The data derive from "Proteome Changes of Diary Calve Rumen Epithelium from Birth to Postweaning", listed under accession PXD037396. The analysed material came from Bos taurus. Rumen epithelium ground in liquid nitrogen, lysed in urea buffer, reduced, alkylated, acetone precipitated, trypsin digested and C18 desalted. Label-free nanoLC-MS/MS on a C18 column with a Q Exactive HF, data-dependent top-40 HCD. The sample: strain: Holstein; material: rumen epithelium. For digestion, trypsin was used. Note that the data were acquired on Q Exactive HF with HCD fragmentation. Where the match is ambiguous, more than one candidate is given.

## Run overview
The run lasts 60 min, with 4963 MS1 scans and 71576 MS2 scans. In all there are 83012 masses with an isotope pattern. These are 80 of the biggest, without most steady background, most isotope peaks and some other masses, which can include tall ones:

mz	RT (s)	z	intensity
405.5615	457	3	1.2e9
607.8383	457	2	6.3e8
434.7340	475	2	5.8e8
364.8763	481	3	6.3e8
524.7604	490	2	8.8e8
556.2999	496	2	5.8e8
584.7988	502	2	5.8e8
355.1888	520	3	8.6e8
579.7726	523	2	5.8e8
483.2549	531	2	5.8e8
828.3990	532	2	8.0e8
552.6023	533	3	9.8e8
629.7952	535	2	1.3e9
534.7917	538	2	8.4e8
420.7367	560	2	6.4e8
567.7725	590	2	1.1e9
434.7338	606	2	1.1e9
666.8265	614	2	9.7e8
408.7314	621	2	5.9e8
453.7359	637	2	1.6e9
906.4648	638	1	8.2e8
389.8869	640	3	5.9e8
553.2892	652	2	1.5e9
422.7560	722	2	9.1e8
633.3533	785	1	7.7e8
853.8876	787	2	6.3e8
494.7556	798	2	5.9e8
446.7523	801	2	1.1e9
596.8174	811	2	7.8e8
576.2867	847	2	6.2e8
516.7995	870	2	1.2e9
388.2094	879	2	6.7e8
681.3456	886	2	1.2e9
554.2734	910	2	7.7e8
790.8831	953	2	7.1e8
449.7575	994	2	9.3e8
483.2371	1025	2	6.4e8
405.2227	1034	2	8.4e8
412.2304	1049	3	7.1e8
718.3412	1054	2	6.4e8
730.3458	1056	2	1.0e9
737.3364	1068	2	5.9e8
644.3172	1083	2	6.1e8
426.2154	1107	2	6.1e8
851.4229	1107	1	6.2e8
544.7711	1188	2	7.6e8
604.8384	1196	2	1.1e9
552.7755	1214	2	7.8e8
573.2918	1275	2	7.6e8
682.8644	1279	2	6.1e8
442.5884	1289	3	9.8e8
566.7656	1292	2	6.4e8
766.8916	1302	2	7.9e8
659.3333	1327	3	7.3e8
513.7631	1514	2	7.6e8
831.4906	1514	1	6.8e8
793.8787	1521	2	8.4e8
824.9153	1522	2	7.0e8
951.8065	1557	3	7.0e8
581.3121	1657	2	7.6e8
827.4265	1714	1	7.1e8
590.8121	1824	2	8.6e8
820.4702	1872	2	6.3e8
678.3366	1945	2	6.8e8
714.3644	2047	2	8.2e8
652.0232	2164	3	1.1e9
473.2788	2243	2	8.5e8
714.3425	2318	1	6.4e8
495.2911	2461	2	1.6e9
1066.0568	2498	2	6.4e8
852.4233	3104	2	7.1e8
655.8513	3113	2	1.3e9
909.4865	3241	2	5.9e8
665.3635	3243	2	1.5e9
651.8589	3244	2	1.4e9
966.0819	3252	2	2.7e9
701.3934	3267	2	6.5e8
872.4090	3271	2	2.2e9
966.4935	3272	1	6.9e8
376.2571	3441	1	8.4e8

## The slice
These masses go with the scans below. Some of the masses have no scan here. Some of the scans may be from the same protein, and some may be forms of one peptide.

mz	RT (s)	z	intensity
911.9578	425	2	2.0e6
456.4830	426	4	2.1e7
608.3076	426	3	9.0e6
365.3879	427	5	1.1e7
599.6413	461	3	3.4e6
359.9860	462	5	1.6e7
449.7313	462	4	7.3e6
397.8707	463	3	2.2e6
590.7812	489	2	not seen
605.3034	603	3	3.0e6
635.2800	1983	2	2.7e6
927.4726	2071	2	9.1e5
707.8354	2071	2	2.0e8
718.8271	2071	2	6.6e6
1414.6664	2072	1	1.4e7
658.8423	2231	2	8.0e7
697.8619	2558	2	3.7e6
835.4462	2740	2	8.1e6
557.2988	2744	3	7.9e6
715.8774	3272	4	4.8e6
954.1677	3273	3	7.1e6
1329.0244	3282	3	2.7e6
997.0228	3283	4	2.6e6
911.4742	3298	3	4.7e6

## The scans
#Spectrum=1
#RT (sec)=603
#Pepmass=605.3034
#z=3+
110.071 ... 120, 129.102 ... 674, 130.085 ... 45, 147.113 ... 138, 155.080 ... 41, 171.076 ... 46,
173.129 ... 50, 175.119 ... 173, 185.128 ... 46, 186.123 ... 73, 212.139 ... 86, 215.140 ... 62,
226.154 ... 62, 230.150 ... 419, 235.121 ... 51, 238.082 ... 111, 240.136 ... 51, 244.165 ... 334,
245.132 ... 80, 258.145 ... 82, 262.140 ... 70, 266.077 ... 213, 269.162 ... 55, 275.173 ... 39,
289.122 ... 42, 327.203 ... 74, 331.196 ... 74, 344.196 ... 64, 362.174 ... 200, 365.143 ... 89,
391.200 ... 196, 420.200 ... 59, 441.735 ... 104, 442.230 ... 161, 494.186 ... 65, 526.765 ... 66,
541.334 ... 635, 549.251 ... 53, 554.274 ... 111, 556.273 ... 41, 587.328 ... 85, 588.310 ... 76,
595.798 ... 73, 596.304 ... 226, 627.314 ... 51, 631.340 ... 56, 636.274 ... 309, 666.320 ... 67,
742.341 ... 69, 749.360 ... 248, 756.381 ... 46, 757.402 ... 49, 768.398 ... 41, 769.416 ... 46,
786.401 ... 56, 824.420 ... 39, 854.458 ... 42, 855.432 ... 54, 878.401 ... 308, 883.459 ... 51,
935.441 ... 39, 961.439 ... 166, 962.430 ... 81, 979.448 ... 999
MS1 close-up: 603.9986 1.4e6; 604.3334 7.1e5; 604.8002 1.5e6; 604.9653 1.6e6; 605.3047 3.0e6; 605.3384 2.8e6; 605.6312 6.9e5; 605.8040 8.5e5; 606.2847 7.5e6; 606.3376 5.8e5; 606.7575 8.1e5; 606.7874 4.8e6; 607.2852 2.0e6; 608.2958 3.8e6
Candidates:
#1 EHVEKPGNVHQHFQK, 0.90
From: a variant or close relative of Serpin domain-containing protein (LOC107131803, A0A3Q1LMW6)
Matched peaks:
110.071  immonium H
129.102  y1-H2O
130.085  y1-NH3
147.113  y1
258.145  y2-NH3
275.173  y2
596.304  y10++
824.420  y6

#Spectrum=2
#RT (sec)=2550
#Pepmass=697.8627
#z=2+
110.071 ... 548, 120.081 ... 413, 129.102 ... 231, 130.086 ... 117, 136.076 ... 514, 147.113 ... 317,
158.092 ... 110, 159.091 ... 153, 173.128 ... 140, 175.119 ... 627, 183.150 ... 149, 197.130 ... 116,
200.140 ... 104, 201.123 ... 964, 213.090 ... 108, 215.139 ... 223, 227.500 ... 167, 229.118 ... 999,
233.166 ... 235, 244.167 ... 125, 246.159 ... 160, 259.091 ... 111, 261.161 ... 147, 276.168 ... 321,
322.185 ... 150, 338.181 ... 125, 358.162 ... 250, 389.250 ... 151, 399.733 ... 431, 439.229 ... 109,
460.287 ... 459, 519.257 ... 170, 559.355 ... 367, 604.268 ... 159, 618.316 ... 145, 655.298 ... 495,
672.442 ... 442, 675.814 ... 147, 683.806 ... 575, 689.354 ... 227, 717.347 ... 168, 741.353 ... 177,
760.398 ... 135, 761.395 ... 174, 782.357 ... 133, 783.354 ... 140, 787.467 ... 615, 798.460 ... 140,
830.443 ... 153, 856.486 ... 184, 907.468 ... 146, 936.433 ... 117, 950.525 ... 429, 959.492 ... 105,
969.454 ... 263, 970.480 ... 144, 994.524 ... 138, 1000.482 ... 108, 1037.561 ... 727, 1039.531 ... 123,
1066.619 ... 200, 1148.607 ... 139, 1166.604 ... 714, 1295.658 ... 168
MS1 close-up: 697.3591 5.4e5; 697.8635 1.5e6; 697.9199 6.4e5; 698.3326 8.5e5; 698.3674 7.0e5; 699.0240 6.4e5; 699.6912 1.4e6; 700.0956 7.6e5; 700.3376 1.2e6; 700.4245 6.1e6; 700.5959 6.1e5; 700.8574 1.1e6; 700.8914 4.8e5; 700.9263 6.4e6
Candidates:
#1 VEESYDLVATLR, 0.99
From: a variant or close relative of Serpin domain-containing protein (LOC107131803, A0A3Q1LMW6)
Matched peaks:
136.076  immonium Y
158.092  y1-NH3
175.119  y1
197.130  int(TL-H2O)
201.123  a2
215.139  int(TL)
229.118  b2
259.091  int(EE)
358.162  b3
389.250  y3
460.287  y4
559.355  y5
672.442  y6
689.354  p-NH3++
787.467  y7
950.525  y8
1037.561  y9
1166.604  y10
1295.658  y11

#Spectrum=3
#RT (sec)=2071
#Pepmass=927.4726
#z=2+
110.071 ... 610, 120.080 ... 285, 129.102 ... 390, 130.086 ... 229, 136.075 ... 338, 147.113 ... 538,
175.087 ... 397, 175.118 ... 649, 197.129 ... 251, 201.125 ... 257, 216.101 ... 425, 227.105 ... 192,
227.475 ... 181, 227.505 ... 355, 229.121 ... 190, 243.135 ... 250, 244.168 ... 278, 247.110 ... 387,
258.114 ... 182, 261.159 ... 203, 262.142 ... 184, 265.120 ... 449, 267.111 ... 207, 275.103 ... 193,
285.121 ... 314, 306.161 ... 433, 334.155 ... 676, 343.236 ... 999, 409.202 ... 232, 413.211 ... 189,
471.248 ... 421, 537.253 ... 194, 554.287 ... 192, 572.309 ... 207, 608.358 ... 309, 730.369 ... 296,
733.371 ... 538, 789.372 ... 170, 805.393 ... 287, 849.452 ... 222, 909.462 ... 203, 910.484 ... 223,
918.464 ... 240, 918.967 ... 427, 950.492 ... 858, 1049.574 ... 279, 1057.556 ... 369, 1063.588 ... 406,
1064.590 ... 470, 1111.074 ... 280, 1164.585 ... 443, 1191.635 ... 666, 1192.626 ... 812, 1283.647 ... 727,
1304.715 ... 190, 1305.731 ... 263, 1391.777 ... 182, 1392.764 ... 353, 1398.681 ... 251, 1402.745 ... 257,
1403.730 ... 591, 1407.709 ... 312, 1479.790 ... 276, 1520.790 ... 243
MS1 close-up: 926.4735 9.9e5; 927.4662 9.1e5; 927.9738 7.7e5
Candidates:
#1 FWLN[Deamidated]KDTSKPVQMMK, 0.98
From: a variant or close relative of Serpin domain-containing protein (LOC107131803, A0A3Q1LMW6)
Matched peaks:
120.080  immonium F
129.102  y1-H2O
130.086  y1-NH3
147.113  y1
306.161  a2
334.155  b2
537.253  y4
733.371  y6
805.393  b6
918.464  p-H2O++
918.967  p-NH3++
1164.585  y10
1407.709  y12
1520.790  y13

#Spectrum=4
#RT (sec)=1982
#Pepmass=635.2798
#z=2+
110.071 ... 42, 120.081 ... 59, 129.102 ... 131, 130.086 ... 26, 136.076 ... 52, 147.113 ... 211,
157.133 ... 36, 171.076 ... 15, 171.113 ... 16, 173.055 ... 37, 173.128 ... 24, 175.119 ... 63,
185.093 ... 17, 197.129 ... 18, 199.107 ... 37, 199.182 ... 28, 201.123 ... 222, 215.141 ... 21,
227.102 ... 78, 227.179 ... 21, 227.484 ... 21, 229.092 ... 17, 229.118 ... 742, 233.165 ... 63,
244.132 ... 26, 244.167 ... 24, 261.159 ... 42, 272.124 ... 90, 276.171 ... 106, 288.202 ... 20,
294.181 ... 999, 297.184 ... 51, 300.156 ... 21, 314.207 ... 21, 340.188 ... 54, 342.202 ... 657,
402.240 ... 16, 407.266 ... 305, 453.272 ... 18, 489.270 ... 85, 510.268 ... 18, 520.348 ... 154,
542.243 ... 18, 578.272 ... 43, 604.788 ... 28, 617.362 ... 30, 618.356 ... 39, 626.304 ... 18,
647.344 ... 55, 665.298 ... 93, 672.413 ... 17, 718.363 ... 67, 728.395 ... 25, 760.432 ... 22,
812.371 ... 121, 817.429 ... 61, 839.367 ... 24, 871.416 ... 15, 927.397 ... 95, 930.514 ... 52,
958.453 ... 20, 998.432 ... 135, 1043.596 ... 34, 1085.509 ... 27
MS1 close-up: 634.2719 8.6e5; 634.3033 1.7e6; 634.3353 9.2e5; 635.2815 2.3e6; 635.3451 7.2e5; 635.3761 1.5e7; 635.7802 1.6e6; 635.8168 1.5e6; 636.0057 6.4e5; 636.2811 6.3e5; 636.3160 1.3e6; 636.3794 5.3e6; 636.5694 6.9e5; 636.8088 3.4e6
Candidates:
#1 DGVADFSGMTGGR, 0.90
From: a variant or close relative of Serpin domain-containing protein (LOC107131803, A0A3Q1LMW6)
Matched peaks:
120.081  immonium F
173.055  b2
175.119  y1
244.132  a3
272.124  b3
578.272  y6
665.298  y7
812.371  y8
927.397  y9
998.432  y10

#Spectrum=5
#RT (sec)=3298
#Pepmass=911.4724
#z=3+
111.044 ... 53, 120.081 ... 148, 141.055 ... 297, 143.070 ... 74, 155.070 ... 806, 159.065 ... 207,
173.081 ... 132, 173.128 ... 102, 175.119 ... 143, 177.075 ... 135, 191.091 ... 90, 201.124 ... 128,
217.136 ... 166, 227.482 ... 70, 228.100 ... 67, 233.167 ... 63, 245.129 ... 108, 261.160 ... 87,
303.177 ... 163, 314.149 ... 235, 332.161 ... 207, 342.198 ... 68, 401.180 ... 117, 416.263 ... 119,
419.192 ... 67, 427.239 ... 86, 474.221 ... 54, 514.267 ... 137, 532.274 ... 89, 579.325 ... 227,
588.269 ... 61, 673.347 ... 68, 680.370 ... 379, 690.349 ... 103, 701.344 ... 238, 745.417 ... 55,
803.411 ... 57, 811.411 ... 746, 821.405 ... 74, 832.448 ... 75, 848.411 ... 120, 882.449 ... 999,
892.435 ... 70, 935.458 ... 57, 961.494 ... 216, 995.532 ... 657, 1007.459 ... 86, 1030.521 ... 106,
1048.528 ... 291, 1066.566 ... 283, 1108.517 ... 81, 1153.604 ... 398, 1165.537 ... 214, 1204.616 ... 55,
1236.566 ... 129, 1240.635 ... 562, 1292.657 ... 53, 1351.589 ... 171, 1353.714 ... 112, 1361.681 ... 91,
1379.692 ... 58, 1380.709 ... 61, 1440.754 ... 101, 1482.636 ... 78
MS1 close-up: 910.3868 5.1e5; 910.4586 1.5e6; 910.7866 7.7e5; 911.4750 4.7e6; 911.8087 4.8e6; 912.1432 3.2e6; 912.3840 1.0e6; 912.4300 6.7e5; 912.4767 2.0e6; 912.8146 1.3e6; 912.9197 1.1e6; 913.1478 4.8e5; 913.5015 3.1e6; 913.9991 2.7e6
Candidates:
#1 SEKENIFLSPFSISSALAMTYLGAR, 0.99
From: Serpin domain-containing protein (LOC107131803, A0A3Q1LMW6)
Matched peaks:
120.081  immonium F
173.128  int(LS-CO)
175.119  y1
201.124  int(LS)
233.167  int(IF-CO)
245.129  int(PF)
261.160  int(IF)
303.177  y3
314.149  int(SPF-H2O)
332.161  int(SPF)
416.263  y4
419.192  int(SPFS)
474.221  b4
532.274  int(PFSIS)
579.325  y5
588.269  b5
673.347  a6
680.370  y6
690.349  b12++
701.344  b6
811.411  y7
848.411  b7
882.449  y8
961.494  b8
995.532  y9
1030.521  b9-H2O
1048.528  b9
1066.566  y10
1153.604  y11
1240.635  y12
1292.657  b11
1353.714  y13
1361.681  b12-H2O
1379.692  b12
1440.754  y14
Apparently also in the isolation window: LDLMDAGTDAMDVLMGR [z=2] - y7 821.405, y8 892.435, y9 1007.459, y10 1108.517, y11 1165.537, y12 1236.566, y13 1351.589, y14 1482.636

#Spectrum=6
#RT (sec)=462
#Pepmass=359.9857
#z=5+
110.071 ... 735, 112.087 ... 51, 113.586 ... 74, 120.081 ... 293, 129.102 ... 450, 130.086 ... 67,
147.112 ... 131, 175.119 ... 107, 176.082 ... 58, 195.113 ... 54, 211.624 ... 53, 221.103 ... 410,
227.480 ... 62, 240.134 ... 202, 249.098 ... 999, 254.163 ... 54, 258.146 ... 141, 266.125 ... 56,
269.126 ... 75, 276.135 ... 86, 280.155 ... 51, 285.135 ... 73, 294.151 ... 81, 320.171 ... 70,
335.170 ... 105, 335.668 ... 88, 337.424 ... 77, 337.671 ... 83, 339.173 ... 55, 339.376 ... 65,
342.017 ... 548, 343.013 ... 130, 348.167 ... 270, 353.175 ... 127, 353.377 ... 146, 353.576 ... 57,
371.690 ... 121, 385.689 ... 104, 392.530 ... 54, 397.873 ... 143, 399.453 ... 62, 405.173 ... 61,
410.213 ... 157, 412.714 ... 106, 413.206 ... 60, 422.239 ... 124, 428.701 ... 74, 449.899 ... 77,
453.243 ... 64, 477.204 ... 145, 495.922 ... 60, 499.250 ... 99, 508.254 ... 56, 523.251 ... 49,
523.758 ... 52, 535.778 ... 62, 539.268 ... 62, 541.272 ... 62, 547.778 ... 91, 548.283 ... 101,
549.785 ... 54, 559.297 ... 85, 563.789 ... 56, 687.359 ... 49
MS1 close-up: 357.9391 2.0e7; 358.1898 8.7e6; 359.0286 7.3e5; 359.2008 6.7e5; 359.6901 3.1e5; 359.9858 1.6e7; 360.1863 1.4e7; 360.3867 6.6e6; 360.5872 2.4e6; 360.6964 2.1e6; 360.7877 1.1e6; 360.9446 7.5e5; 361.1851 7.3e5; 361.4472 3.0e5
Candidates:
#1 NPVERPGNVHHHFQK, 0.90
From: a variant or close relative of Serpin domain-containing protein (LOC107131803, A0A3Q1LMW6)
Matched peaks:
110.071  immonium H
112.087  immonium R-NH3
120.081  immonium F
129.102  y1-H2O
130.086  y1-NH3
147.112  y1
211.624  y3++
258.146  y2-NH3
269.126  int(PGN)
280.155  y4++
413.206  b11+++
422.239  y3
495.922  y12+++
523.758  y8++
559.297  y4

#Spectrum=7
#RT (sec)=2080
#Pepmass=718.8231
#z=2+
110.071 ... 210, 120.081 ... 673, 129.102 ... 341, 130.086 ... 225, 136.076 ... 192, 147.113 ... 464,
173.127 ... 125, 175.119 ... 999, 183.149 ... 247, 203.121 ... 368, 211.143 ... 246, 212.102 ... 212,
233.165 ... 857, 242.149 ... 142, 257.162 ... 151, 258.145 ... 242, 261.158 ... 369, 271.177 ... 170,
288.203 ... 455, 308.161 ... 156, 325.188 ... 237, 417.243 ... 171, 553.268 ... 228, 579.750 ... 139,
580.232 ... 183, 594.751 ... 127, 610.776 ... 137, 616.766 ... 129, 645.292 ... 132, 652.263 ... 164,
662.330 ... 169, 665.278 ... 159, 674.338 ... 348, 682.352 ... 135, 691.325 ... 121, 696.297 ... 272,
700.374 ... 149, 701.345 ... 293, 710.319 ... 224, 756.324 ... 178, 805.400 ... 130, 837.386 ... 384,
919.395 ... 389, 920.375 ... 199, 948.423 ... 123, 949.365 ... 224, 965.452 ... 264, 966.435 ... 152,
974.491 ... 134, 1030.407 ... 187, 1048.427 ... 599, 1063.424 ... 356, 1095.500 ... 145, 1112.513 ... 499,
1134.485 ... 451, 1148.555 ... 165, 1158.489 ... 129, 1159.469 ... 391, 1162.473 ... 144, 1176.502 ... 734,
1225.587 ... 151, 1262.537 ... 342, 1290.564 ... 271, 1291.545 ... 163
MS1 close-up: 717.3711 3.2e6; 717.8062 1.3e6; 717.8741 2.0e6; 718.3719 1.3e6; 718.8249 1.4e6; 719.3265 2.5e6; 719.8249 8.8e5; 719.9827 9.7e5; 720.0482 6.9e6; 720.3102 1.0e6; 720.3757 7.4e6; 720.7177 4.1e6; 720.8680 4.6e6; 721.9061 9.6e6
Candidates:
#1 FLQEYMDNVQK plus a sodium ion in place of a proton (+21.982 Da), site not determined, 0.90
From: a variant or close relative of Serpin domain-containing protein (LOC107131803, A0A3Q1LMW6)
Matched peaks:
120.081  immonium F
129.102  y1-H2O
130.086  y1-NH3
136.076  immonium Y
147.113  y1
233.165  a2
242.149  int(LQ)
257.162  y2-H2O
258.145  y2-NH3
261.158  b2
579.750  y9-H2O++
580.232  y9-NH3++
645.292  y10++
710.319  p-NH3++
756.324  y6
919.395  y7
949.365  b7
1030.407  y8-H2O
1048.427  y8
1063.424  b8
1134.485  a9
1158.489  y9-H2O
1159.469  y9-NH3
1162.473  b9
1176.502  y9
1262.537  a10
1290.564  b10

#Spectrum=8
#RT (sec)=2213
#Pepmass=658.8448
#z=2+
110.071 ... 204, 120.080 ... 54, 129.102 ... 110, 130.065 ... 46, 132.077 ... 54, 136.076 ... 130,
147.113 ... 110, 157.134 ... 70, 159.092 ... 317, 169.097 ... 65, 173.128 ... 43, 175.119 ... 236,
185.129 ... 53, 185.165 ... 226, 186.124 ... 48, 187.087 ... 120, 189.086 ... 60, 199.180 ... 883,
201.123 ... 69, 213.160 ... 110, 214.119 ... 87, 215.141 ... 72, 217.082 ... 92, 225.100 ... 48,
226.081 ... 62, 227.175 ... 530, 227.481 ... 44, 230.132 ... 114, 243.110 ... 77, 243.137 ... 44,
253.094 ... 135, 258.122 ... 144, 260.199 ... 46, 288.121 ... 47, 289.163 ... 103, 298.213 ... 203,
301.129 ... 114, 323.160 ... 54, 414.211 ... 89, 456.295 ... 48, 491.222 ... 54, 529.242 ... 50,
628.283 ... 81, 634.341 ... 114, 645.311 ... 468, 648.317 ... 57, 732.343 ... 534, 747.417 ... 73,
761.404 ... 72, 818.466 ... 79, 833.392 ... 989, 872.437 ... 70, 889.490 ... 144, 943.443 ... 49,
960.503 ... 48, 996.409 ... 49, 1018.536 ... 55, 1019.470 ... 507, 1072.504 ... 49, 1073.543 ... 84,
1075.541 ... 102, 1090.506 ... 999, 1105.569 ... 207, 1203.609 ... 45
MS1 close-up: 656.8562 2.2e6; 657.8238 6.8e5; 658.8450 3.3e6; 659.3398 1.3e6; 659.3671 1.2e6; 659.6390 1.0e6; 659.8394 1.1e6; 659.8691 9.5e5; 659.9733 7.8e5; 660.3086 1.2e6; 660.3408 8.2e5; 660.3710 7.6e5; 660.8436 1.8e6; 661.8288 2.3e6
Candidates:
#1 LIAWTSPQNMR, 0.99
From: a variant or close relative of Serpin domain-containing protein (LOC107131803, A0A3Q1LMW6)
Matched peaks:
157.134  int(IA-CO)
159.092  immonium W
175.119  y1
185.129  int(IA)
189.086  int(TS)
199.180  a2
227.175  b2
243.110  int(QN)
258.122  int(AW)
298.213  b3
323.160  y5++
628.283  y5-NH3
645.311  y5
732.343  y6
833.392  y7
1019.470  y8
1072.504  y9-H2O
1090.506  y9

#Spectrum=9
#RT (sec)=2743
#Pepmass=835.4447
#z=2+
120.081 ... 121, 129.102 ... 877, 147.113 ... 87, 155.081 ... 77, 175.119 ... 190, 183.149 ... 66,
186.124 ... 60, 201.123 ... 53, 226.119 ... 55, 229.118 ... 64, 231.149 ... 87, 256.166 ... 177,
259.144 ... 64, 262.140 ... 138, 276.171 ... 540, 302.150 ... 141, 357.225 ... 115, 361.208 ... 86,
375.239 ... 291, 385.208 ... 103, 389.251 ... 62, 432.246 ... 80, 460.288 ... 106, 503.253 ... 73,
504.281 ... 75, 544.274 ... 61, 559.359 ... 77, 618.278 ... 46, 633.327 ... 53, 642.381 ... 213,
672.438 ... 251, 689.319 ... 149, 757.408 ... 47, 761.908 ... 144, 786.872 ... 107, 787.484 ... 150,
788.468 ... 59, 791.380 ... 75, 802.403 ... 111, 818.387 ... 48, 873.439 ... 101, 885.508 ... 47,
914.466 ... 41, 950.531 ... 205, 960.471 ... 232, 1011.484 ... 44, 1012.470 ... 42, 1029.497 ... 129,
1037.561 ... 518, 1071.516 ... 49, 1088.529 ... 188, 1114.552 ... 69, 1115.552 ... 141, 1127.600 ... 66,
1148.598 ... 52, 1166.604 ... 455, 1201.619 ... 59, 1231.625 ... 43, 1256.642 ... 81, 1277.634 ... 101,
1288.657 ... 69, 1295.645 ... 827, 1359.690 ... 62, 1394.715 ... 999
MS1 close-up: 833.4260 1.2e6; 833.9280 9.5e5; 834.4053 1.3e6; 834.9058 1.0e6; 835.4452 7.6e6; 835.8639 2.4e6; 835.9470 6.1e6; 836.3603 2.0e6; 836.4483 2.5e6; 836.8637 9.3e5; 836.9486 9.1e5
Compared with scan 2, this peptide measures about 275.16 Da heavier. The peaks in common include that scan's y3, y4, y5, y6, y8, y9, y10 and y11. Moved by the same mass: that scan's b2 to 504.281 (b4 here), b3 to 633.327 (b5 here).
Candidates:
#1 FKVEESYDLVATLR, 0.99
From: a variant or close relative of Serpin domain-containing protein (LOC107131803, A0A3Q1LMW6)
Matched peaks:
120.081  immonium F
175.119  y1
201.123  int(VE-CO)
229.118  int(VE)
259.144  b2-NH3
276.171  b2
357.225  b3-H2O
375.239  b3
389.251  y3
460.288  y4
504.281  b4
559.359  y5
633.327  b5
672.438  y6
761.908  y13++
950.531  y8
1037.561  y9
1148.598  y10-H2O
1166.604  y10
1277.634  y11-H2O
1295.645  y11
1394.715  y12

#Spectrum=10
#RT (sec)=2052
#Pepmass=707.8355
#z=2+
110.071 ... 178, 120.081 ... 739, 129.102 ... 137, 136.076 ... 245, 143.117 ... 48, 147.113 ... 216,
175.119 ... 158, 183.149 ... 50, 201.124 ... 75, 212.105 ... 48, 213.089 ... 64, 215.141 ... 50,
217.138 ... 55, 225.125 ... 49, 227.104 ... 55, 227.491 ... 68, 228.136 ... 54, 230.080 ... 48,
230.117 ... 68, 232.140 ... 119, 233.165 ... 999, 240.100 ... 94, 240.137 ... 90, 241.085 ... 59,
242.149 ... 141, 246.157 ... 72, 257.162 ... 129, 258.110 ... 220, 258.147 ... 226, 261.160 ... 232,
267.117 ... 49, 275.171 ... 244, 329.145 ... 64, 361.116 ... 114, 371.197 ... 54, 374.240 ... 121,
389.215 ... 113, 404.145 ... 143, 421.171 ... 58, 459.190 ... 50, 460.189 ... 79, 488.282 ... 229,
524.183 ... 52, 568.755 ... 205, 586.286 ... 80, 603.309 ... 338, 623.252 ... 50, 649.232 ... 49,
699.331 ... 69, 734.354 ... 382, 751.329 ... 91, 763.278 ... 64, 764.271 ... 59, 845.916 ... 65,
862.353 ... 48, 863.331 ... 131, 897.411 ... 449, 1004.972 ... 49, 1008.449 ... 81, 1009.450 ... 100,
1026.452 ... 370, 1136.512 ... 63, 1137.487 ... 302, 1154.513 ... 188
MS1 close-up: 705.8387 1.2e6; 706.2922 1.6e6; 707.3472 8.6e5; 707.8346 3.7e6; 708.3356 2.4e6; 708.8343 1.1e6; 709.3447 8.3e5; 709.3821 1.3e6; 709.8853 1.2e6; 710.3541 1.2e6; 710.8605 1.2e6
Relative to scan 7, the neutral mass is about 21.98 Da lighter. The peaks in common include that scan's b2 and y1. Moved by the same mass: scan 7's y6 to 734.354, y7 to 897.411, y8 to 1026.452, y9 to 1154.513.
Candidates:
#1 FLQEYMDNVQK, 0.99
From: a variant or close relative of Serpin domain-containing protein (LOC107131803, A0A3Q1LMW6)
Matched peaks:
120.081  immonium F
129.102  y1-H2O
136.076  immonium Y
147.113  y1
228.136  int(VQ)
233.165  a2
240.100  int(QE-H2O)
242.149  int(LQ)
257.162  y2-H2O
258.110  int(QE)
258.147  y2-NH3
261.160  b2
275.171  y2
329.145  int(DNV)
361.116  int(MDN)
374.240  y3
389.215  b3
421.171  int(QEY)
460.189  int(MDNV)
488.282  y4
524.183  int(YMDN)
568.755  y9-H2O++
586.286  y5-NH3
603.309  y5
699.331  p-NH3++
734.354  y6
897.411  y7
1008.449  y8-H2O
1009.450  y8-H2O isotope
1026.452  y8
1136.512  y9-H2O
1137.487  y9-NH3
1154.513  y9

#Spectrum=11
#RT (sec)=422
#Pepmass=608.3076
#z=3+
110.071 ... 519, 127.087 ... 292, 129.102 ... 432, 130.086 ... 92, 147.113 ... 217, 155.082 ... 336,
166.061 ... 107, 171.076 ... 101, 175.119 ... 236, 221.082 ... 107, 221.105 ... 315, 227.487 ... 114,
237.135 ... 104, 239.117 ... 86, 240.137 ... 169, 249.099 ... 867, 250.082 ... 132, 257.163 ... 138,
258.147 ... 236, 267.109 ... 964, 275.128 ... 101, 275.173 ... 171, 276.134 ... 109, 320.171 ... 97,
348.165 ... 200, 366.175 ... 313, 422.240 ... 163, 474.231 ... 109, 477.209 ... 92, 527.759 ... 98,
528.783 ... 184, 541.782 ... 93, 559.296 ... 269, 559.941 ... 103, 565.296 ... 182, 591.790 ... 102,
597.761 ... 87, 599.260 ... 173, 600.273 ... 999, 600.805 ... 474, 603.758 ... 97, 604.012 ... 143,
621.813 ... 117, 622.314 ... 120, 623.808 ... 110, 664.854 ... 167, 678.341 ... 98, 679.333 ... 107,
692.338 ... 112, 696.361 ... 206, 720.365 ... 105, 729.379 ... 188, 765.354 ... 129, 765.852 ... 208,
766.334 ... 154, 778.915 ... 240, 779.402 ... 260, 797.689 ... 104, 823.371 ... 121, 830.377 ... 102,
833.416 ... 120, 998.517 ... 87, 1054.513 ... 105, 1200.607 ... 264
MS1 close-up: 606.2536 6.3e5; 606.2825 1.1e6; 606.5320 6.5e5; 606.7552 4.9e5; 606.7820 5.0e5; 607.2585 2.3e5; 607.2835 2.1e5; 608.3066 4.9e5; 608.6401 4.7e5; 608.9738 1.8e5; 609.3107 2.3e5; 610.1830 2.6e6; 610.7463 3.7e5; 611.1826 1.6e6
Candidates:
#1 EHVEKPGNVHHHFQK, 0.99
From: a variant or close relative of Serpin domain-containing protein (LOC107131803, A0A3Q1LMW6)
Matched peaks:
110.071  immonium H
127.087  int(PG-CO)
129.102  y1-H2O
130.086  y1-NH3
147.113  y1
155.082  int(PG)
237.135  int(HV)
239.117  a2
249.099  b2-H2O
257.163  y2-H2O
258.147  y2-NH3
267.109  b2
275.173  y2
276.134  int(FQ)
348.165  b3-H2O
366.175  b3
422.240  y3
477.209  b4-H2O
559.296  y4
565.296  y14+++
600.805  y10++
623.808  b11-H2O++
664.854  y11++
679.333  y5-NH3
692.338  b12-H2O++
696.361  y5
720.365  b6
729.379  y12++
778.915  y13++
830.377  b14-NH3++
833.416  y6
1200.607  y10

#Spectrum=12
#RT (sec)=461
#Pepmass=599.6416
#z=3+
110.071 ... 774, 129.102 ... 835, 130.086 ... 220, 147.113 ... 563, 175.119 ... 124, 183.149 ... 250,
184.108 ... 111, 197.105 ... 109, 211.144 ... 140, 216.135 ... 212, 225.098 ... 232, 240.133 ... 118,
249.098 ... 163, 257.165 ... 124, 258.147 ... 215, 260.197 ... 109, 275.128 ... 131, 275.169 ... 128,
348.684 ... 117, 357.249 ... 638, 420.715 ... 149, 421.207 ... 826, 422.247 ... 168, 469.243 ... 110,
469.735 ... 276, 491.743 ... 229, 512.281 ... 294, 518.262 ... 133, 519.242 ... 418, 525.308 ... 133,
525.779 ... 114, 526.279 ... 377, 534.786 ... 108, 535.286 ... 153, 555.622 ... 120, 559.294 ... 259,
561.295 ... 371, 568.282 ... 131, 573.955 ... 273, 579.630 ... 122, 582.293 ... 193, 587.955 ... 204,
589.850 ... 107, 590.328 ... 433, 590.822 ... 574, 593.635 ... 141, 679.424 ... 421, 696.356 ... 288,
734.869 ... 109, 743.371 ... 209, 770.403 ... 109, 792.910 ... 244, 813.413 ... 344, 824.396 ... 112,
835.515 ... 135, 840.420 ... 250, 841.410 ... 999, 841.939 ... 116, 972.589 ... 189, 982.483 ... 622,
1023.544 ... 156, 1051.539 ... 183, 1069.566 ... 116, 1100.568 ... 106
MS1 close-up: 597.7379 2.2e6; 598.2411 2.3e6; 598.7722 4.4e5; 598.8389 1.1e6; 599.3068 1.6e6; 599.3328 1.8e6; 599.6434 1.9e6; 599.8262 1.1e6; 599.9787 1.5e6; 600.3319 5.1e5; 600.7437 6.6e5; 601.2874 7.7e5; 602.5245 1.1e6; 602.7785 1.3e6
Candidates:
#1 NPVERPGNVHHHFQK at M+1, 0.95
From: a variant or close relative of Serpin domain-containing protein (LOC107131803, A0A3Q1LMW6)
Matched peaks:
110.071  immonium H
129.102  y1-H2O
130.086  y1-NH3
147.113  y1
184.108  a2
258.147  y2-NH3
275.169  y2
348.684  y5++
422.247  y3
559.294  y4
561.295  y14+++
593.635  p-NH3+++
696.356  y5
734.869  y12-NH3++
743.371  y12++
792.910  y13++
1100.568  b10

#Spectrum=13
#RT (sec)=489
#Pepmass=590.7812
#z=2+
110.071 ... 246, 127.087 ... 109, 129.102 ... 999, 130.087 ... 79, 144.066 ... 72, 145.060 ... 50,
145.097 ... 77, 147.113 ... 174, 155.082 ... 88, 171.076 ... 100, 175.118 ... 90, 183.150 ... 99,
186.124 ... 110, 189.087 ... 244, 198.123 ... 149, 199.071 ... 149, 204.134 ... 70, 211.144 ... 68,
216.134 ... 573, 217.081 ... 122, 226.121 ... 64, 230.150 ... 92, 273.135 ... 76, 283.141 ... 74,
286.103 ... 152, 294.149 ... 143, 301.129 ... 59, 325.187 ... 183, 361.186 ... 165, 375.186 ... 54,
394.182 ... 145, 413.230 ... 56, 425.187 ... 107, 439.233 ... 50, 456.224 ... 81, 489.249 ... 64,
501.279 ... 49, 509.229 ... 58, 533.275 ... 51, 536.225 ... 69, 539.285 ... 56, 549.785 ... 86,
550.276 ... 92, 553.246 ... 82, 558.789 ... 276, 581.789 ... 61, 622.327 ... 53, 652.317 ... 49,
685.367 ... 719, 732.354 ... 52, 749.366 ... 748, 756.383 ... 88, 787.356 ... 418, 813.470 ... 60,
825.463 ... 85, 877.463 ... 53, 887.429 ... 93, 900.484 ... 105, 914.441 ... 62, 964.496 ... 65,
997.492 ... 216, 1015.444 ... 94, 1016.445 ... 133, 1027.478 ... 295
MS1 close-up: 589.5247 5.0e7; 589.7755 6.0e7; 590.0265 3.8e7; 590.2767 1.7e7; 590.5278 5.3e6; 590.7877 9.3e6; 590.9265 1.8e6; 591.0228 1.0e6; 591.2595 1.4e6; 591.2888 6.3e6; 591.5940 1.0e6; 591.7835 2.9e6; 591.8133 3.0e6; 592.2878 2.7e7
Candidates:
#1 DTSKPVQMM[Oxidation]K, 0.90
From: a variant or close relative of Serpin domain-containing protein (LOC107131803, A0A3Q1LMW6)
Matched peaks:
129.102  y1-H2O
130.087  y1-NH3
147.113  y1
189.087  a2
199.071  b2-H2O
217.081  b2
230.150  y2-CH4SO
286.103  b3-H2O
294.149  y2
325.187  int(PVQ)
375.186  y6++
425.187  y3
439.233  y7++
456.224  int(PVQM)
489.249  y4-CH4SO
509.229  b9-NH3++
533.275  y9++
536.225  y4-NH3
553.246  y4
558.789  p-CH4SO++
581.789  p-H2O++
652.317  y5
685.367  y6-CH4SO
749.366  y6
756.383  b7
877.463  y7
887.429  b8
964.496  y8
1016.445  b9-H2O

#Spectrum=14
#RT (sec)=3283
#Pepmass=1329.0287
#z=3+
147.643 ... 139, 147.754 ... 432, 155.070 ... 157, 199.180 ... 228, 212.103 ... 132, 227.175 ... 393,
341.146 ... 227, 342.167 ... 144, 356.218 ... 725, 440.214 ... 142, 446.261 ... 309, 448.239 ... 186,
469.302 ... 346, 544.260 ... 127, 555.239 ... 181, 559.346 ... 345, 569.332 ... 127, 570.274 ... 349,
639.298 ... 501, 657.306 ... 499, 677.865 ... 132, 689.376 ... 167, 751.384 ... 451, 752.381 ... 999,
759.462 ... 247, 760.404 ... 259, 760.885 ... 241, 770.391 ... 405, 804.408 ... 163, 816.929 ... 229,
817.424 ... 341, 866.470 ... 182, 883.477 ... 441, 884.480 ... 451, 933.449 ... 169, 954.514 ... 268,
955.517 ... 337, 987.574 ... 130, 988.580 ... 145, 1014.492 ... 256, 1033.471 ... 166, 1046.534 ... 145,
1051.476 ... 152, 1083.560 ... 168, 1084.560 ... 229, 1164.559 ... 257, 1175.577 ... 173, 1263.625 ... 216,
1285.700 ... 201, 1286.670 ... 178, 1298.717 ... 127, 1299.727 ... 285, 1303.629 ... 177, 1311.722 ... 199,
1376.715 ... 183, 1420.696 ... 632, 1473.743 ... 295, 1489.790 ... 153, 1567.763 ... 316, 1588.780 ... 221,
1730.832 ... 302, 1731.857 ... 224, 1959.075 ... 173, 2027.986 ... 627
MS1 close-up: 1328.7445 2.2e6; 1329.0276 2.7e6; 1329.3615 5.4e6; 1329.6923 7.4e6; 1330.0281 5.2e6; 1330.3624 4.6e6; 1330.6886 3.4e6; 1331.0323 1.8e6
Candidates:
#1 ILEIPYKGEELSM[Oxidation]LVLLPNEVDGLQELEDQLTAEK, 0.99
From: a variant or close relative of Serpin domain-containing protein (LOC107131803, A0A3Q1LMW6)
Matched peaks:
199.180  a2
227.175  b2
341.146  int(PNE)
356.218  b3
440.214  int(PNEV)
448.239  y4
469.302  b4
555.239  int(PNEVD)
677.865  b12-H2O++
689.376  y6
751.384  b13-H2O++
804.408  y7
816.929  b14++
817.424  b14++ isotope
866.470  b15++
933.449  y8
1014.492  y18++
1046.534  y9
1175.577  y10
1285.700  b11
1303.629  y11
1473.743  y13
1588.780  y14
2027.986  y18
Apparently also in the isolation window: DVGILAMEVYFPAQYVDQTELEK [z=2] - b6 569.332, y12 1420.696, y13 1567.763, y14 1730.832

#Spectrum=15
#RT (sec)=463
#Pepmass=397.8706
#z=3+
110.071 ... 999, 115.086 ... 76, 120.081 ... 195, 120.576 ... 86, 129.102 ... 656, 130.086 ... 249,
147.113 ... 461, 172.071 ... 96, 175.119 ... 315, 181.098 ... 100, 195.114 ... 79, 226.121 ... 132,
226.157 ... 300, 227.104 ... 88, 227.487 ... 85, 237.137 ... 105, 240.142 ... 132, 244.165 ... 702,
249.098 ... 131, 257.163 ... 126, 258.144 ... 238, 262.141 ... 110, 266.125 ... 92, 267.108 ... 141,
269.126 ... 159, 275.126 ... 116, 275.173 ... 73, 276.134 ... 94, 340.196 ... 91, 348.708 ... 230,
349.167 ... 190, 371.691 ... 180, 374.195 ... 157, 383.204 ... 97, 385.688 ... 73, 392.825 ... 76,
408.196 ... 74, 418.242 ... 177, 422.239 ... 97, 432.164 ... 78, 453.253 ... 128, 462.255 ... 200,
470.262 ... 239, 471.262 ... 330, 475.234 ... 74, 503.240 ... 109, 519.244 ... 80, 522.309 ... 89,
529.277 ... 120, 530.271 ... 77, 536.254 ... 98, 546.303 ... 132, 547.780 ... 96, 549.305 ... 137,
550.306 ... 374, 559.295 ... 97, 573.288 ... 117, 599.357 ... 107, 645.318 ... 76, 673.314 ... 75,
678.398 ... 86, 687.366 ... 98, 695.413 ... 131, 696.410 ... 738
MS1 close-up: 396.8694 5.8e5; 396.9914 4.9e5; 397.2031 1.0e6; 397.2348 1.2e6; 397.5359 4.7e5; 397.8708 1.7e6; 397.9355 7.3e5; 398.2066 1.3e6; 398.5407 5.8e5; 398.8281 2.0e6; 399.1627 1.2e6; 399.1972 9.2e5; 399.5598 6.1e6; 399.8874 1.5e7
Candidates:
#1 PGNVHQHFQK, 0.99
From: a variant or close relative of Serpin domain-containing protein (LOC107131803, A0A3Q1LMW6)
Matched peaks:
110.071  immonium H
120.081  immonium F
129.102  y1-H2O
130.086  y1-NH3
147.113  y1
257.163  y2-H2O
258.144  y2-NH3
269.126  b3
275.173  y2
385.688  b7++
422.239  y3
462.255  y7++
547.780  y9++
559.295  y4
687.366  y5

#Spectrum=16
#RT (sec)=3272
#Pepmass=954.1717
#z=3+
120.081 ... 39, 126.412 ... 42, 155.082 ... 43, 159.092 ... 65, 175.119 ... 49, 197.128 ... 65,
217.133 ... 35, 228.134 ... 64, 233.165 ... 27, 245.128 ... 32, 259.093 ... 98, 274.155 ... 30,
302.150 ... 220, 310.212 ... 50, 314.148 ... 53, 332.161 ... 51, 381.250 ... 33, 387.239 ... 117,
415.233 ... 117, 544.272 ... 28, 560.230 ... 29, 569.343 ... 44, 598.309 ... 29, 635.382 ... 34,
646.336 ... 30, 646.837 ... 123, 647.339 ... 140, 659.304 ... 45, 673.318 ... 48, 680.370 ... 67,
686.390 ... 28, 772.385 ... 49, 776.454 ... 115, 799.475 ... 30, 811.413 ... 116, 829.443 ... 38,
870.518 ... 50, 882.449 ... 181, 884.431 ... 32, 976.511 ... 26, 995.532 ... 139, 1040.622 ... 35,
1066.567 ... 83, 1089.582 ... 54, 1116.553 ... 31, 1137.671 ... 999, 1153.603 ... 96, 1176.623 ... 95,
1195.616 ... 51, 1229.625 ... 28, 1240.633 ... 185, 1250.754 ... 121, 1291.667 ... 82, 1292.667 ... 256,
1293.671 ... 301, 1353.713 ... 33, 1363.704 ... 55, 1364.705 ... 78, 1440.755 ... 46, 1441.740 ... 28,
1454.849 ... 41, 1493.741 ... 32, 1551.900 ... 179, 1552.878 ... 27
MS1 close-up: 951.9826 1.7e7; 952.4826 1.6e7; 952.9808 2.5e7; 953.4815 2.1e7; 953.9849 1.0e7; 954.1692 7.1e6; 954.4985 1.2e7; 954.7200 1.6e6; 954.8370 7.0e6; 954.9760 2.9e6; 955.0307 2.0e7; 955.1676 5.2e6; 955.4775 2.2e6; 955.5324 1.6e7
Compared with scan 5, the neutral mass is about 128.10 Da heavier. The peaks in common include that scan's y7, y8, y9, y10, y11, y12, y13 and y14. Moved by the same mass: scan 5's b6 to 829.443 (b7 here), b7 to 976.511 (b8 here), b8 to 1089.582 (b9 here), b9 to 1176.623 (b10 here).
Candidates:
#1 KSEKENIFLSPFSISSALAMTYLGAR, 0.99
From: Serpin domain-containing protein (LOC107131803, A0A3Q1LMW6)
Matched peaks:
120.081  immonium F
175.119  y1
228.134  b4-H2O++
314.148  int(SPF-H2O)
332.161  int(SPF)
680.370  y6
811.413  y7
829.443  b7
882.449  y8
976.511  b8
995.532  y9
1066.567  y10
1089.582  b9
1153.603  y11
1176.623  b10
1240.633  y12
1353.713  y13
1440.755  y14
Apparently also in the isolation window: EEVPGFIPGLAILQVGNR [z=2] - b2 259.093, b6 659.304, y6 686.390, b7 772.385, y7 799.475, y8 870.518, y10 1040.622, y11 1137.671, y12 1250.754, y14 1454.849, y15 1551.900

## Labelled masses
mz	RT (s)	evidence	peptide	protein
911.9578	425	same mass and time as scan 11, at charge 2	EHVEKPGNVHHHFQK	a variant or close relative of Serpin domain-containing protein (A0A3Q1LMW6)
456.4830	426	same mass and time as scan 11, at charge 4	EHVEKPGNVHHHFQK	a variant or close relative of Serpin domain-containing protein (A0A3Q1LMW6)
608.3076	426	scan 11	EHVEKPGNVHHHFQK	a variant or close relative of Serpin domain-containing protein (A0A3Q1LMW6)
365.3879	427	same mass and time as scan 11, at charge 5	EHVEKPGNVHHHFQK	a variant or close relative of Serpin domain-containing protein (A0A3Q1LMW6)
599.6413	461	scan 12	NPVERPGNVHHHFQK at M+1	a variant or close relative of Serpin domain-containing protein (A0A3Q1LMW6)
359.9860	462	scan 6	NPVERPGNVHHHFQK	a variant or close relative of Serpin domain-containing protein (A0A3Q1LMW6)
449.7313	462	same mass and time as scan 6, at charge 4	NPVERPGNVHHHFQK	a variant or close relative of Serpin domain-containing protein (A0A3Q1LMW6)
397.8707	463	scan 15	PGNVHQHFQK	a variant or close relative of Serpin domain-containing protein (A0A3Q1LMW6)
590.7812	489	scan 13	DTSKPVQMM[Oxidation]K	a variant or close relative of Serpin domain-containing protein (A0A3Q1LMW6)
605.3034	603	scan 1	EHVEKPGNVHQHFQK	a variant or close relative of Serpin domain-containing protein (A0A3Q1LMW6)
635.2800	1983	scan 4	DGVADFSGMTGGR	a variant or close relative of Serpin domain-containing protein (A0A3Q1LMW6)
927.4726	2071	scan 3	FWLN[Deamidated]KDTSKPVQMMK	a variant or close relative of Serpin domain-containing protein (A0A3Q1LMW6)
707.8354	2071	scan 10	FLQEYMDNVQK	a variant or close relative of Serpin domain-containing protein (A0A3Q1LMW6)
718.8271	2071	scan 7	FLQEYMDNVQK with a sodium ion in place of a proton (+21.982 Da); the site is not settled	a variant or close relative of Serpin domain-containing protein (A0A3Q1LMW6)
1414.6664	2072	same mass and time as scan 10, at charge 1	FLQEYMDNVQK	a variant or close relative of Serpin domain-containing protein (A0A3Q1LMW6)
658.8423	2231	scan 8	LIAWTSPQNMR	a variant or close relative of Serpin domain-containing protein (A0A3Q1LMW6)
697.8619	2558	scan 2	VEESYDLVATLR	a variant or close relative of Serpin domain-containing protein (A0A3Q1LMW6)
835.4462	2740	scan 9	FKVEESYDLVATLR	a variant or close relative of Serpin domain-containing protein (A0A3Q1LMW6)
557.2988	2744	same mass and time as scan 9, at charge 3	FKVEESYDLVATLR	a variant or close relative of Serpin domain-containing protein (A0A3Q1LMW6)
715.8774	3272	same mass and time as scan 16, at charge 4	KSEKENIFLSPFSISSALAMTYLGAR	Serpin domain-containing protein (A0A3Q1LMW6)
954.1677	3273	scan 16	KSEKENIFLSPFSISSALAMTYLGAR	Serpin domain-containing protein (A0A3Q1LMW6)
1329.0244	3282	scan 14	ILEIPYKGEELSM[Oxidation]LVLLPNEVDGLQELEDQLTAEK	a variant or close relative of Serpin domain-containing protein (A0A3Q1LMW6)
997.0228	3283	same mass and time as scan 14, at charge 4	ILEIPYKGEELSM[Oxidation]LVLLPNEVDGLQELEDQLTAEK	a variant or close relative of Serpin domain-containing protein (A0A3Q1LMW6)
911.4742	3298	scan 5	SEKENIFLSPFSISSALAMTYLGAR	Serpin domain-containing protein (A0A3Q1LMW6)

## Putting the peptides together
- Scans 1, 2, 3, 4, 5, 6, 7, 8, 9, 10, 11, 12, 13, 14, 15 and 16: 14 peptides of Serpin domain-containing protein (LOC107131803, A0A3Q1LMW6) or of its close relatives.